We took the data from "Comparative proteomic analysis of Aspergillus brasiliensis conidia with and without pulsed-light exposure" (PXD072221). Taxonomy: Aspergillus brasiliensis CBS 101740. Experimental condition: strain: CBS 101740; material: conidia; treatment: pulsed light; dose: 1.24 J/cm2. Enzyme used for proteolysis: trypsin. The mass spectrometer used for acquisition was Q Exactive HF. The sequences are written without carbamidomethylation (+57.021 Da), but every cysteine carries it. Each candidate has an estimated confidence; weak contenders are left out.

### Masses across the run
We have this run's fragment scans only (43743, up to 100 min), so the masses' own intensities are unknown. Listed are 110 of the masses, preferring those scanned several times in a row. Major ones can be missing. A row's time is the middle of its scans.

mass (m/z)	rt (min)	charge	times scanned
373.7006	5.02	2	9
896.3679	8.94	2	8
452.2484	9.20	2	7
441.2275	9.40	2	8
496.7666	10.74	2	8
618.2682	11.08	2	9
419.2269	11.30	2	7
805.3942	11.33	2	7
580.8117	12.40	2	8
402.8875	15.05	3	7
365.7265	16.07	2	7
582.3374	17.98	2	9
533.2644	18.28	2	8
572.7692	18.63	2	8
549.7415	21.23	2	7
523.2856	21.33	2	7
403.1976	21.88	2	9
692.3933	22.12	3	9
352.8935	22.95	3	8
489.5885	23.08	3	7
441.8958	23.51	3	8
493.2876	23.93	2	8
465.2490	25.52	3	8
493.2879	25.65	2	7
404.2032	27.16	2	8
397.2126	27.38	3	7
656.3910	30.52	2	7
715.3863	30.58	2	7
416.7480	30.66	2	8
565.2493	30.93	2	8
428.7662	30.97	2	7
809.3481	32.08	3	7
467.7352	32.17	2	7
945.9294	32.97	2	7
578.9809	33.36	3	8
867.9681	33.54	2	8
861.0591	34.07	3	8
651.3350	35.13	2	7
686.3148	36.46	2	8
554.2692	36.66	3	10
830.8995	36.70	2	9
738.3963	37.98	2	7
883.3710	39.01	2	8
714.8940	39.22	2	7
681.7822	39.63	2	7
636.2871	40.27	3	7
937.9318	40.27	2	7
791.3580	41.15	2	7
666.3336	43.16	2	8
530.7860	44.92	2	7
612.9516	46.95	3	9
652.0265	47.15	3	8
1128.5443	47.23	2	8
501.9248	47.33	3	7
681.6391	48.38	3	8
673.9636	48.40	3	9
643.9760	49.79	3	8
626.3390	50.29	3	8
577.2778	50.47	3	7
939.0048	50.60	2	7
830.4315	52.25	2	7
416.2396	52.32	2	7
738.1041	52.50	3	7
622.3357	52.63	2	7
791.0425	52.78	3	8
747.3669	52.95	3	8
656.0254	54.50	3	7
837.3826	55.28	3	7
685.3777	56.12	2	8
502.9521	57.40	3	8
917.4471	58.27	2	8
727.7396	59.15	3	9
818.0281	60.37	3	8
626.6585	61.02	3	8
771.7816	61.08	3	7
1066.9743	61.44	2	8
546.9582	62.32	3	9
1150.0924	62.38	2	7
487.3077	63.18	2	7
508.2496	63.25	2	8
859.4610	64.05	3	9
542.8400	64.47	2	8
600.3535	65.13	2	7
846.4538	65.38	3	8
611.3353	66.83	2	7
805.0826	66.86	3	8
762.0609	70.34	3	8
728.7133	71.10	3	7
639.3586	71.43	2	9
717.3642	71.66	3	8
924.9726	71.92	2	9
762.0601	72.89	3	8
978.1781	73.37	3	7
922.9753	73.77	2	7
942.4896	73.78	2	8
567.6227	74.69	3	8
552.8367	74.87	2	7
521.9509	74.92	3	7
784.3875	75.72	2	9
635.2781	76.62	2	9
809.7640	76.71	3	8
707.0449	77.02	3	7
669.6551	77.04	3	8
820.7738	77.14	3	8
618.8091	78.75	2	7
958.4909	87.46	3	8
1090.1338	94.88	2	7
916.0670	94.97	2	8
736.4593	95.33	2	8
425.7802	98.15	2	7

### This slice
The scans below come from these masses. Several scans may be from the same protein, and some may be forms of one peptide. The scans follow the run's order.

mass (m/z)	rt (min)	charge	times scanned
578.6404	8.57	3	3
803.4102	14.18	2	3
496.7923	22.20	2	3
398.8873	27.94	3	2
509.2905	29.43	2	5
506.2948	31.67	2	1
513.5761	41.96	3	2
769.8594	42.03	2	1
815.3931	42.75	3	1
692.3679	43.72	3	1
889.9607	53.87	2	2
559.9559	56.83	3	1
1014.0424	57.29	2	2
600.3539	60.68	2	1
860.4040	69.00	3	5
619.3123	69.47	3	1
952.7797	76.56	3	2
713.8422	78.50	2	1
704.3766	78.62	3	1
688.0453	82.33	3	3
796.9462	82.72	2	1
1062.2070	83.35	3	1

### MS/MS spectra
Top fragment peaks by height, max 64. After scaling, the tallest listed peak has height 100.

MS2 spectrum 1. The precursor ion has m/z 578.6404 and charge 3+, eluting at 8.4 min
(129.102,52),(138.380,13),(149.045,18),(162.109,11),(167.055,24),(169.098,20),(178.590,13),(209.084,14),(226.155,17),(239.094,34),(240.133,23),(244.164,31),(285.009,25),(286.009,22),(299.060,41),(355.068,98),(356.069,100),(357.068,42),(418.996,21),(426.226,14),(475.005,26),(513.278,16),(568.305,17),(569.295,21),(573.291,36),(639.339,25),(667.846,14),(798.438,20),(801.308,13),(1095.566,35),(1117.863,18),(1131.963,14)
Potential peptides:
  KEAAPAAPAEPKPAEEK - 90%
Source protein: Elongation factor 1-gamma (ASPBRDRAFT_132450, A0A1L9UBW1)
Ions assigned: {"y1-H2O": 129.102, "b2-H2O": 240.133, "b6": 568.305, "y5": 573.291, "b7": 639.339, "y13(2+)": 667.846, "y7": 798.438, "y10": 1095.566}

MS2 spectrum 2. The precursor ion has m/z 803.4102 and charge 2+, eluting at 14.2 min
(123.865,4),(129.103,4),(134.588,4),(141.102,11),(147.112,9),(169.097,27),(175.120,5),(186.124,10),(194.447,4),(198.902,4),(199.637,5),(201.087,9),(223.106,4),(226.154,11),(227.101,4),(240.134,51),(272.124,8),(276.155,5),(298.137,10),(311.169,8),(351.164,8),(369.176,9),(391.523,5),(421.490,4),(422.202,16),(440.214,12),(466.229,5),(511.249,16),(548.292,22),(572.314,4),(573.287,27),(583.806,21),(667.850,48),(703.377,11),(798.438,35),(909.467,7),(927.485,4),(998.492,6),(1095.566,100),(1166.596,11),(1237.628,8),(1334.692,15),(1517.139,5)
Compared with scan 1, this peptide measures about 128.09 Da lighter. Shared peaks include scan 1's y5, y7, y10 and y13(2+). Moved by the same mass: scan 1's b6 to 440.214 (b5 here), b7 to 511.249 (b6 here).
Potential peptides:
  EAAPAAPAEPKPAEEK - 99%
Source protein: Elongation factor 1-gamma (ASPBRDRAFT_132450, A0A1L9UBW1)
Ions assigned: {"y1-H2O": 129.103, "internal-AP-CO": 141.102, "y1": 147.112, "internal-AP": 169.097, "b2": 201.087, "internal-PK": 226.154, "internal-EP": 227.101, "internal-AAP": 240.134, "b3": 272.124, "y2": 276.155, "internal-PAE": 298.137, "internal-AAPA": 311.169, "b4-H2O": 351.164, "b4": 369.176, "b5-H2O": 422.202, "b5": 440.214, "b6": 511.249, "y10(2+)": 548.292, "y5": 573.287, "y11(2+)": 583.806, "y13(2+)": 667.850, "y14(2+)": 703.377, "y7": 798.438, "y8-H2O": 909.467, "y8": 927.485, "y10": 1095.566, "y11": 1166.596, "y12": 1237.628, "y13": 1334.692}

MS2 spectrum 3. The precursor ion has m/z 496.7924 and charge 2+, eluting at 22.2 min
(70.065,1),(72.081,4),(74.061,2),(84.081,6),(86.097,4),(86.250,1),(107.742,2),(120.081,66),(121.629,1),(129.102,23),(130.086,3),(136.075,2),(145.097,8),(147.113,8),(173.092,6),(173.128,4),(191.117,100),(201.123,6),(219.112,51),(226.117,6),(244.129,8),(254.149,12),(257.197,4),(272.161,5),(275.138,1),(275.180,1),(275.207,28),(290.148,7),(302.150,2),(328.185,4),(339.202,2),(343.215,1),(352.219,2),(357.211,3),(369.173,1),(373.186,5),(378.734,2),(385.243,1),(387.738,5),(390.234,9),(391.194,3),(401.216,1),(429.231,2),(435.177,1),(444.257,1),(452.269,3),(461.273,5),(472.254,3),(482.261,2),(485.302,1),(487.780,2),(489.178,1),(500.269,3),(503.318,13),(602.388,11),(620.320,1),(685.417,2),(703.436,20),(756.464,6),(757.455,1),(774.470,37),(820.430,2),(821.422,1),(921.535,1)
Potential peptides:
  AFATVLDKK - 99%
Source protein: Elongation factor 1-gamma (ASPBRDRAFT_132450, A0A1L9UBW1)
Ions assigned: {"imm(V)": 72.081, "imm(T)": 74.061, "imm(K-NH3)": 84.081, "imm(L/I)": 86.097, "imm(F)": 120.081, "y1-H2O": 129.102, "y1-NH3": 130.086, "internal-AT-CO": 145.097, "y1": 147.113, "internal-AT": 173.092, "internal-TV-CO": 173.128, "a2": 191.117, "internal-TV": 201.123, "b2": 219.112, "internal-DK": 244.129, "internal-ATV-H2O": 254.149, "y2-H2O": 257.197, "internal-ATV": 272.161, "y2": 275.207, "b3": 290.148, "internal-VLD": 328.185, "y6-H2O(2+)": 343.215, "y6(2+)": 352.219, "internal-LDK": 357.211, "b4-H2O": 373.186, "y7-H2O(2+)": 378.734, "internal-ATVL": 385.243, "y7(2+)": 387.738, "y3": 390.234, "b4": 391.194, "internal-TVLD": 429.231, "y8-H2O(2+)": 452.269, "y8(2+)": 461.273, "b5-H2O": 472.254, "y4-H2O": 485.302, "precursor-H2O(2+)": 487.780, "y4": 503.318, "y5": 602.388, "y6-H2O": 685.417, "y6": 703.436, "y7-H2O": 756.464, "y7-NH3": 757.455, "y7": 774.470, "y8": 921.535}

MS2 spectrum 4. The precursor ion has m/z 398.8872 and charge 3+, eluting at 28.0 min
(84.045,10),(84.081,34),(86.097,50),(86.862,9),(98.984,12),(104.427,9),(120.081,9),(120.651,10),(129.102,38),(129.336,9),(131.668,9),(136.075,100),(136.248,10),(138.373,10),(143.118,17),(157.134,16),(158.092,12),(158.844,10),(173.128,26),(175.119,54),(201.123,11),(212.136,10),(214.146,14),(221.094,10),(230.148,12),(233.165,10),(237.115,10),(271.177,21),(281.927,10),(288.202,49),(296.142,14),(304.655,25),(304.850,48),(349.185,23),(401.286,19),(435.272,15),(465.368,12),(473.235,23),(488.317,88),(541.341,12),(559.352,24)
Potential peptides:
  TKQDYASILR - 98%
Source protein: Elongation factor 1-gamma (ASPBRDRAFT_132450, A0A1L9UBW1)
Ions assigned: {"imm(Q-NH3)": 84.045, "imm(K-NH3)": 84.081, "imm(L/I)": 86.097, "imm(Y)": 136.075, "y1-NH3": 158.092, "internal-SI-CO": 173.128, "y1": 175.119, "internal-SI": 201.123, "b2-H2O": 212.136, "b2": 230.148, "y2-NH3": 271.177, "y2": 288.202, "y3": 401.286, "b4": 473.235, "y4": 488.317, "y5-H2O": 541.341, "y5": 559.352}

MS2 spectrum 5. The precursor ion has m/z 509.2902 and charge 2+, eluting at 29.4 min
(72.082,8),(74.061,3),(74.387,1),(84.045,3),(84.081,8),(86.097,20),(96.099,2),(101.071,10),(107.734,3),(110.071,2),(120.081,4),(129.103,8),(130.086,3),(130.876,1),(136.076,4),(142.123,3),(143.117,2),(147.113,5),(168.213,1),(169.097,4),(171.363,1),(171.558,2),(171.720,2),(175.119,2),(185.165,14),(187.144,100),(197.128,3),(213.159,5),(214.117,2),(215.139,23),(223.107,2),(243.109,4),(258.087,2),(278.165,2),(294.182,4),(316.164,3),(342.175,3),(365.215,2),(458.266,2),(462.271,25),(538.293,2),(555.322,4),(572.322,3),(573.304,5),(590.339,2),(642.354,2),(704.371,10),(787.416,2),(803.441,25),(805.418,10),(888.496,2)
Potential peptides:
  TIVNQPAFK - 99%
Source protein: Elongation factor 1-gamma (ASPBRDRAFT_132450, A0A1L9UBW1)
Ions assigned: {"imm(V)": 72.082, "a1": 74.061, "imm(Q-NH3)": 84.045, "imm(K-NH3)": 84.081, "imm(L/I)": 86.097, "imm(Q)": 101.071, "imm(F)": 120.081, "y1-H2O": 129.103, "y1-NH3": 130.086, "y1": 147.113, "internal-PA": 169.097, "internal-IV-CO": 185.165, "a2": 187.144, "b2-H2O": 197.128, "internal-IV": 213.159, "internal-VN": 214.117, "b2": 215.139, "internal-NQ": 243.109, "y2": 294.182, "internal-PAF": 316.164, "internal-VNQ": 342.175, "y3": 365.215, "y4": 462.271, "b5-H2O": 538.293, "y5-NH3": 573.304, "y6": 704.371, "y7": 803.441}

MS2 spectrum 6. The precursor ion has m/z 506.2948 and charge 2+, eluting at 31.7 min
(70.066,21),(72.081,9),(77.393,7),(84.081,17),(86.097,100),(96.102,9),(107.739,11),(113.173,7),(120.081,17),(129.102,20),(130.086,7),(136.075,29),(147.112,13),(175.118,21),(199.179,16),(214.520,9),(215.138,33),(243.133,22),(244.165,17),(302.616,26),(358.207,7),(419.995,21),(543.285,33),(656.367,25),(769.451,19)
Potential peptides:
  ELLIGQNPK - 99%
Source protein: AB hydrolase-1 domain-containing protein (ASPBRDRAFT_29694, A0A1L9UM03)
Ions assigned: {"imm(P)": 70.066, "imm(K-NH3)": 84.081, "imm(L/I)": 86.097, "y1-H2O": 129.102, "y1-NH3": 130.086, "y1": 147.112, "a2": 215.138, "b2": 243.133, "y2": 244.165, "y3": 358.207, "y5": 543.285, "y6": 656.367, "y7": 769.451}

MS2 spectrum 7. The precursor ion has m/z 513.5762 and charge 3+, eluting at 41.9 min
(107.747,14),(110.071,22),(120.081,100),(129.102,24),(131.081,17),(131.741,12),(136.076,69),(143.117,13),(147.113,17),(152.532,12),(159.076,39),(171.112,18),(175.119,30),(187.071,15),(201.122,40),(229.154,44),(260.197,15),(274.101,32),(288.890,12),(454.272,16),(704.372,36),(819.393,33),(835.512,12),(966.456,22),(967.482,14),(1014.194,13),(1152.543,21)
Potential peptides:
  TGDIGEFDSYGHLK - 99%
Source protein: AMP-dependent synthetase/ligase domain-containing protein (ASPBRDRAFT_43208, A0A1L9UJP5)
Ions assigned: {"imm(H)": 110.071, "imm(F)": 120.081, "y1-H2O": 129.102, "a2": 131.081, "imm(Y)": 136.076, "internal-IG-CO": 143.117, "y1": 147.113, "b2": 159.076, "internal-IG": 171.112, "internal-GE": 187.071, "y2": 260.197, "b3": 274.101, "y4": 454.272, "y6": 704.372, "y7": 819.393, "y8": 966.456, "y10": 1152.543}

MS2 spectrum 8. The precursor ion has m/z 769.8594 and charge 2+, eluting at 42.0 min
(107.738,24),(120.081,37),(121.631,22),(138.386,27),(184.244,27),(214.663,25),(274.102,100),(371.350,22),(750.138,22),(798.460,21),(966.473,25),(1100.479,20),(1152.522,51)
The same neutral mass as scan 7, at another charge and at about the same time. Shared peaks include scan 7's b3, y8 and y10.
Potential peptides:
  TGDIGEFDSYGHLK - 60%
Source protein: AMP-dependent synthetase/ligase domain-containing protein (ASPBRDRAFT_43208, A0A1L9UJP5), if the peptide is right
Ions assigned: {"imm(F)": 120.081, "b3": 274.102, "y8": 966.473, "y10": 1152.522}

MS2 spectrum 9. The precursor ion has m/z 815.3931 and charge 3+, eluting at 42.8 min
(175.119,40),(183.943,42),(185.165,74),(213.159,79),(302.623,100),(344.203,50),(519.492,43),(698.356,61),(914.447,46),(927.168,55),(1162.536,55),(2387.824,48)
Potential peptides:
  VLMVSISHDNGQTFTDHGEISR picked at isotope +1 - 65%
  VLMVSISHDN(+0.98)GQTFTDHGEISR - 20%
A deamidated peptide is hard to tell from a heavier isotope of the unmodified one.
Source protein: Sialidase domain-containing protein (ASPBRDRAFT_50009, A0A1L9UZ85)
Ions assigned for the first candidate: {"y1": 175.119, "a2": 185.165, "b2": 213.159, "b3": 344.203, "y6": 698.356, "y8": 914.447, "y10": 1162.536}

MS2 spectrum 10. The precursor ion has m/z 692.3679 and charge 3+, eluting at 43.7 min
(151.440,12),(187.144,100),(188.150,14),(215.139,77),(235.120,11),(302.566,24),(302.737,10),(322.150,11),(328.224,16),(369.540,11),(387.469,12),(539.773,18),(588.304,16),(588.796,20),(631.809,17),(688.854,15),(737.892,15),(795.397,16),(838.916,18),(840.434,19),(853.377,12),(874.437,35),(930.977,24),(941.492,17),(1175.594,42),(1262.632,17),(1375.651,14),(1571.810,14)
Potential peptides:
  TLLASDVLSPHTHDVGTVGR - 99%
Source protein: Bactericidal permeability-increasing protein (ASPBRDRAFT_136066, A0A1L9U708)
Ions assigned: {"a2": 187.144, "a2+i": 188.150, "b2": 215.139, "internal-PH": 235.120, "internal-SPH": 322.150, "b3": 328.224, "y10(2+)": 539.773, "y11(2+)": 588.304, "y12(2+)": 631.809, "y14(2+)": 737.892, "y15(2+)": 795.397, "y16(2+)": 838.916, "y8": 840.434, "y17(2+)": 874.437, "y18(2+)": 930.977, "y9": 941.492, "y11": 1175.594, "y12": 1262.632, "y15-H2O": 1571.810}

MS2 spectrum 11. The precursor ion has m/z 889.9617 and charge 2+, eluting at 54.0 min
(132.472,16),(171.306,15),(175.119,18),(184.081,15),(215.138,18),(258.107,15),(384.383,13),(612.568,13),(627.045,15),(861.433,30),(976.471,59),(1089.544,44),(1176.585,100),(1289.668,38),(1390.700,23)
Potential peptides:
  LTSSTLSLDSDVQSAVR - 99%
Source protein: Steroid 5-alpha reductase C-terminal domain-containing protein (ASPBRDRAFT_198449, A0A1L9UAY7)
Ions assigned: {"y1": 175.119, "b2": 215.138, "y8": 861.433, "y9": 976.471, "y10": 1089.544, "y11": 1176.585, "y12": 1289.668, "y13": 1390.700}

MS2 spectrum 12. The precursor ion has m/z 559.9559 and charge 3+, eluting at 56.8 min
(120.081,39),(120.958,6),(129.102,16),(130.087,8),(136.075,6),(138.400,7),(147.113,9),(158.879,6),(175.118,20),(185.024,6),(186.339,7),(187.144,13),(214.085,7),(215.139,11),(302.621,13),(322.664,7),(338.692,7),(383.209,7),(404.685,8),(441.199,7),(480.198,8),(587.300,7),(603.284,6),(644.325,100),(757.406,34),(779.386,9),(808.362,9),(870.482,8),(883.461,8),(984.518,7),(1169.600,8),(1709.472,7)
Potential peptides:
  LTFM(+15.99)ANNLIGGFHAR - 99%
Source protein: Elongation factor 1-gamma (ASPBRDRAFT_132450, A0A1L9UBW1)
Ions assigned: {"imm(F)": 120.081, "y1": 175.118, "a2": 187.144, "b2": 215.139, "y6(2+)": 322.664, "y3": 383.209, "y5": 587.300, "y6": 644.325, "y7": 757.406, "b7": 808.362, "y8": 870.482, "y9": 984.518, "y11": 1169.600}

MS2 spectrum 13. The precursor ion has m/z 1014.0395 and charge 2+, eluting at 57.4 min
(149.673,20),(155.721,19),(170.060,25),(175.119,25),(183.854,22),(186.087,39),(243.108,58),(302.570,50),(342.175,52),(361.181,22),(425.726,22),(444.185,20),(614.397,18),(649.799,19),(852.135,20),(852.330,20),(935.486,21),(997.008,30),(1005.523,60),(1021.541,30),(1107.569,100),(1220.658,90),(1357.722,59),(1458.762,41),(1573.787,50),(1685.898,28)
Potential peptides:
  NAGVLNTHLTANTFLVGER - 99%
Source protein: Elongation factor 1-gamma (ASPBRDRAFT_132450, A0A1L9UBW1)
Ions assigned: {"y1": 175.119, "b2": 186.087, "b3": 243.108, "b4": 342.175, "y3": 361.181, "y8": 935.486, "precursor-NH3(2+)": 1005.523, "b10": 1021.541, "y10": 1107.569, "y11": 1220.658, "y12": 1357.722, "y13": 1458.762, "y15": 1685.898}

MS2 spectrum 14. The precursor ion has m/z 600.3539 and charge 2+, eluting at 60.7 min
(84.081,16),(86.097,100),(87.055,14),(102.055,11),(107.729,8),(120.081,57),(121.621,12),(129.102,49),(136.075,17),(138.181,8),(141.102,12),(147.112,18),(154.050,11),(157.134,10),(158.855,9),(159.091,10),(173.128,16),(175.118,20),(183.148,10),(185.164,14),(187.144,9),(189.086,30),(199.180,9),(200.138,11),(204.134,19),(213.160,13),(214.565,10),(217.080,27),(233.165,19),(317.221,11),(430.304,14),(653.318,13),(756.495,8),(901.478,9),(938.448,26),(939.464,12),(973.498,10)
Potential peptides:
  SENINLVLLGK - 99%
Source protein: NADPH-dependent diflavin oxidoreductase 1 (TAH18, A0A1L9UAK6)
Ions assigned: {"imm(K-NH3)": 84.081, "imm(L/I)": 86.097, "imm(N)": 87.055, "imm(E)": 102.055, "y1-H2O": 129.102, "y1": 147.112, "a2": 189.086, "y2": 204.134, "b2": 217.080, "y3": 317.221, "y4": 430.304, "b6-H2O": 653.318, "y7": 756.495}

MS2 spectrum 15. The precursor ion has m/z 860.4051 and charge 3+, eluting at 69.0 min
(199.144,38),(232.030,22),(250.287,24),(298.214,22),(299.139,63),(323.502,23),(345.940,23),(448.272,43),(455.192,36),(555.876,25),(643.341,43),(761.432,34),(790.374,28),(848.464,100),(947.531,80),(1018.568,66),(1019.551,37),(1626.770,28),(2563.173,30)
Potential peptides: not identified

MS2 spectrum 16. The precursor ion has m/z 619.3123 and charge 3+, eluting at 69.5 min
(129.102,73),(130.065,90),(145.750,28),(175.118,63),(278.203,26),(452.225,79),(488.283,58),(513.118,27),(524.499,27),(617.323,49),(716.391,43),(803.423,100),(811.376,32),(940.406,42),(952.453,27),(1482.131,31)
Potential peptides:
  HSLNPFDELSVEEAIR - 99%
Source protein: NADPH-dependent diflavin oxidoreductase 1 (TAH18, A0A1L9UAK6)
Ions assigned: {"y1": 175.118, "b4": 452.225, "y4": 488.283, "y5": 617.323, "y6": 716.391, "y7": 803.423, "b7": 811.376, "b8": 940.406}

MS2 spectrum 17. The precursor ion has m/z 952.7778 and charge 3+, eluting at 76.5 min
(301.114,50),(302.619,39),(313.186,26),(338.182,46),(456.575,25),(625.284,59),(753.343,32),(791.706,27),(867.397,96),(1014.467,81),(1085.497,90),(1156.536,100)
Potential peptides:
  ANDVELELVQTESNSAAAFNQSAEYR - 90%
Source protein: Elongation factor 1-gamma (ASPBRDRAFT_132450, A0A1L9UBW1)
Ions assigned: {"b3": 301.114, "y2": 338.182, "y5": 625.284, "y6": 753.343, "y7": 867.397, "y8": 1014.467, "y9": 1085.497, "y10": 1156.536}

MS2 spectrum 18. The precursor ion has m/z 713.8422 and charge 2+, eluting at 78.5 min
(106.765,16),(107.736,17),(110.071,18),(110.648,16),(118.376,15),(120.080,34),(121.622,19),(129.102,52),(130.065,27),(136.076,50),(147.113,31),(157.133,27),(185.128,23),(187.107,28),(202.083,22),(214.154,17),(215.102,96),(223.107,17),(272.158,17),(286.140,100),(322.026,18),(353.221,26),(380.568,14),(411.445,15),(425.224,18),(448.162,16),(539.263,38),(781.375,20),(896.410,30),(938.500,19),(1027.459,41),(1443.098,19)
Potential peptides: no peptide assigned

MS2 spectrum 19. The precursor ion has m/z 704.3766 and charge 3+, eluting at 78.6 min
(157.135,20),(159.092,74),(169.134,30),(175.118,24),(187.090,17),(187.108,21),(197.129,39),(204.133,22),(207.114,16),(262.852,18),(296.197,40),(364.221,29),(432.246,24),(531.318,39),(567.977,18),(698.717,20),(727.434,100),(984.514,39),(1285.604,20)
Potential peptides:
  KLIEDQWAWDVPVVIDGK - 90%
Source protein: Elongation factor 1-gamma (ASPBRDRAFT_132450, A0A1L9UBW1)
Ions assigned: {"imm(W)": 159.092, "b3-H2O(2+)": 169.134, "y2-NH3": 187.108, "internal-VP": 197.129, "y2": 204.133, "internal-VPV": 296.197, "y7(2+)": 364.221, "y4": 432.246, "y5": 531.318, "y7": 727.434, "b8": 984.514}

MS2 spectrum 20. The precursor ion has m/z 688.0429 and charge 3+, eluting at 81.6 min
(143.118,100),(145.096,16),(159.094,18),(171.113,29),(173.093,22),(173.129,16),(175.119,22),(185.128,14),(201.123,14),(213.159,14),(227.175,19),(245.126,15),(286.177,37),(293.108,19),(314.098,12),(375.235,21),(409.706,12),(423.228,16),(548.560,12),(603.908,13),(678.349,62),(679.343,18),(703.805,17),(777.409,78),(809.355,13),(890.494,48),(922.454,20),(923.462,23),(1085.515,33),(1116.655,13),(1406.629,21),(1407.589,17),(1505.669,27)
Potential peptides:
  LLMANGELTNILVSTDVTR picked at isotope +2 - 85%
Source protein: Rab GDP dissociation inhibitor (ASPBRDRAFT_115553, A0A1L9UXN8)
Ions assigned: {"y1": 175.119, "b2": 227.175, "y3": 375.235, "y7": 777.409, "y8": 890.494}

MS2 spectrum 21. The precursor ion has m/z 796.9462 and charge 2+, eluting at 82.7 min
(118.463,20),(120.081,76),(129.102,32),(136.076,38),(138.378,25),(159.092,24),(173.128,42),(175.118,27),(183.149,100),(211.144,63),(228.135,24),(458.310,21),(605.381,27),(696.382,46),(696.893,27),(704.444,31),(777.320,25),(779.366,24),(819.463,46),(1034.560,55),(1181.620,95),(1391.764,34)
Potential peptides:
  VTPLFSQDVFGIIR picked at isotope +1 - 99%
Source protein: Pre-mRNA-splicing factor RSE1 (ASPBRDRAFT_205603, A0A1L9UNL8)
Ions assigned: {"imm(F)": 120.081, "a2": 173.128, "y1": 175.118, "internal-PL-CO": 183.149, "internal-PL": 211.144, "y4": 458.310, "y5": 605.381, "y12(2+)": 696.382, "y6": 704.444, "y7": 819.463, "y9": 1034.560, "y10": 1181.620, "y12": 1391.764}

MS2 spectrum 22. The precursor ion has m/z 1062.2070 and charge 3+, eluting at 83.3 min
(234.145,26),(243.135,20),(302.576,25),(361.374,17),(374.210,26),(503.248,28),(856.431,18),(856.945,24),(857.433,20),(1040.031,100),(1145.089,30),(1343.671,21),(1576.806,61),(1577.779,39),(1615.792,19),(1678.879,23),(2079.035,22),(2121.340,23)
Potential peptides:
  IEETFFGAPIPLYEPIESGEKDNIFISK picked at isotope +1 - 60%
Source protein: Rab GDP dissociation inhibitor (ASPBRDRAFT_115553, A0A1L9UXN8), if the peptide is right
Ions assigned: {"y2": 234.145, "b2": 243.135, "internal-PLYE": 503.248, "y18(2+)": 1040.031, "y20(2+)": 1145.089, "y14": 1576.806, "y18": 2079.035}

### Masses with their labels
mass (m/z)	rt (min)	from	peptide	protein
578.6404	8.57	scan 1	KEAAPAAPAEPKPAEEK	Elongation factor 1-gamma (A0A1L9UBW1)
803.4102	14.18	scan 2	EAAPAAPAEPKPAEEK	Elongation factor 1-gamma (A0A1L9UBW1)
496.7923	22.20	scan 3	AFATVLDKK	Elongation factor 1-gamma (A0A1L9UBW1)
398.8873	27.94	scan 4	TKQDYASILR	Elongation factor 1-gamma (A0A1L9UBW1)
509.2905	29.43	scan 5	TIVNQPAFK	Elongation factor 1-gamma (A0A1L9UBW1)
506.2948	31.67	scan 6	ELLIGQNPK	AB hydrolase-1 domain-containing protein (A0A1L9UM03)
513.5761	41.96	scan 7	TGDIGEFDSYGHLK	AMP-dependent synthetase/ligase domain-containing protein (A0A1L9UJP5)
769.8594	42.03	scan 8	TGDIGEFDSYGHLK (uncertain)	AMP-dependent synthetase/ligase domain-containing protein (A0A1L9UJP5), if the peptide is right
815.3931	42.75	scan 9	VLMVSISHDNGQTFTDHGEISR picked at isotope +1 (uncertain)	Sialidase domain-containing protein (A0A1L9UZ85)
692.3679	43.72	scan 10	TLLASDVLSPHTHDVGTVGR	Bactericidal permeability-increasing protein (A0A1L9U708)
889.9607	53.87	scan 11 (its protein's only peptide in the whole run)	LTSSTLSLDSDVQSAVR	Steroid 5-alpha reductase C-terminal domain-containing protein (A0A1L9UAY7) (rests on one peptide)
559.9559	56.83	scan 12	LTFM(+15.99)ANNLIGGFHAR	Elongation factor 1-gamma (A0A1L9UBW1)
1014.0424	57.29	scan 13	NAGVLNTHLTANTFLVGER	Elongation factor 1-gamma (A0A1L9UBW1)
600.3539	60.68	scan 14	SENINLVLLGK	TAH18
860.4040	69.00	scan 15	no label	-
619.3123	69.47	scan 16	HSLNPFDELSVEEAIR	TAH18
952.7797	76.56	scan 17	ANDVELELVQTESNSAAAFNQSAEYR	Elongation factor 1-gamma (A0A1L9UBW1)
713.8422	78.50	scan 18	no label	-
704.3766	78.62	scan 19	KLIEDQWAWDVPVVIDGK	Elongation factor 1-gamma (A0A1L9UBW1)
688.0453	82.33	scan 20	LLMANGELTNILVSTDVTR picked at isotope +2	Rab GDP dissociation inhibitor (A0A1L9UXN8)
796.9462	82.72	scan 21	VTPLFSQDVFGIIR picked at isotope +1	Pre-mRNA-splicing factor RSE1 (A0A1L9UNL8)
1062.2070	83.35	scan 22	IEETFFGAPIPLYEPIESGEKDNIFISK picked at isotope +1 (uncertain)	Rab GDP dissociation inhibitor (A0A1L9UXN8), if the peptide is right

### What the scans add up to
- Scans 1, 2, 3, 4, 5, 12, 13, 17 and 19: 9 peptides of Elongation factor 1-gamma (ASPBRDRAFT_132450, A0A1L9UBW1). These scans cover residues 24-49, 91-100, 141-159, 174-182, 196-204, 230-246, 306-320 and 381-398 of its 409 residues.
- Scans 14 and 16: 2 peptides of NADPH-dependent diflavin oxidoreductase 1 (TAH18, A0A1L9UAK6). These scans cover residues 683-698 and 768-778 of its 911 residues.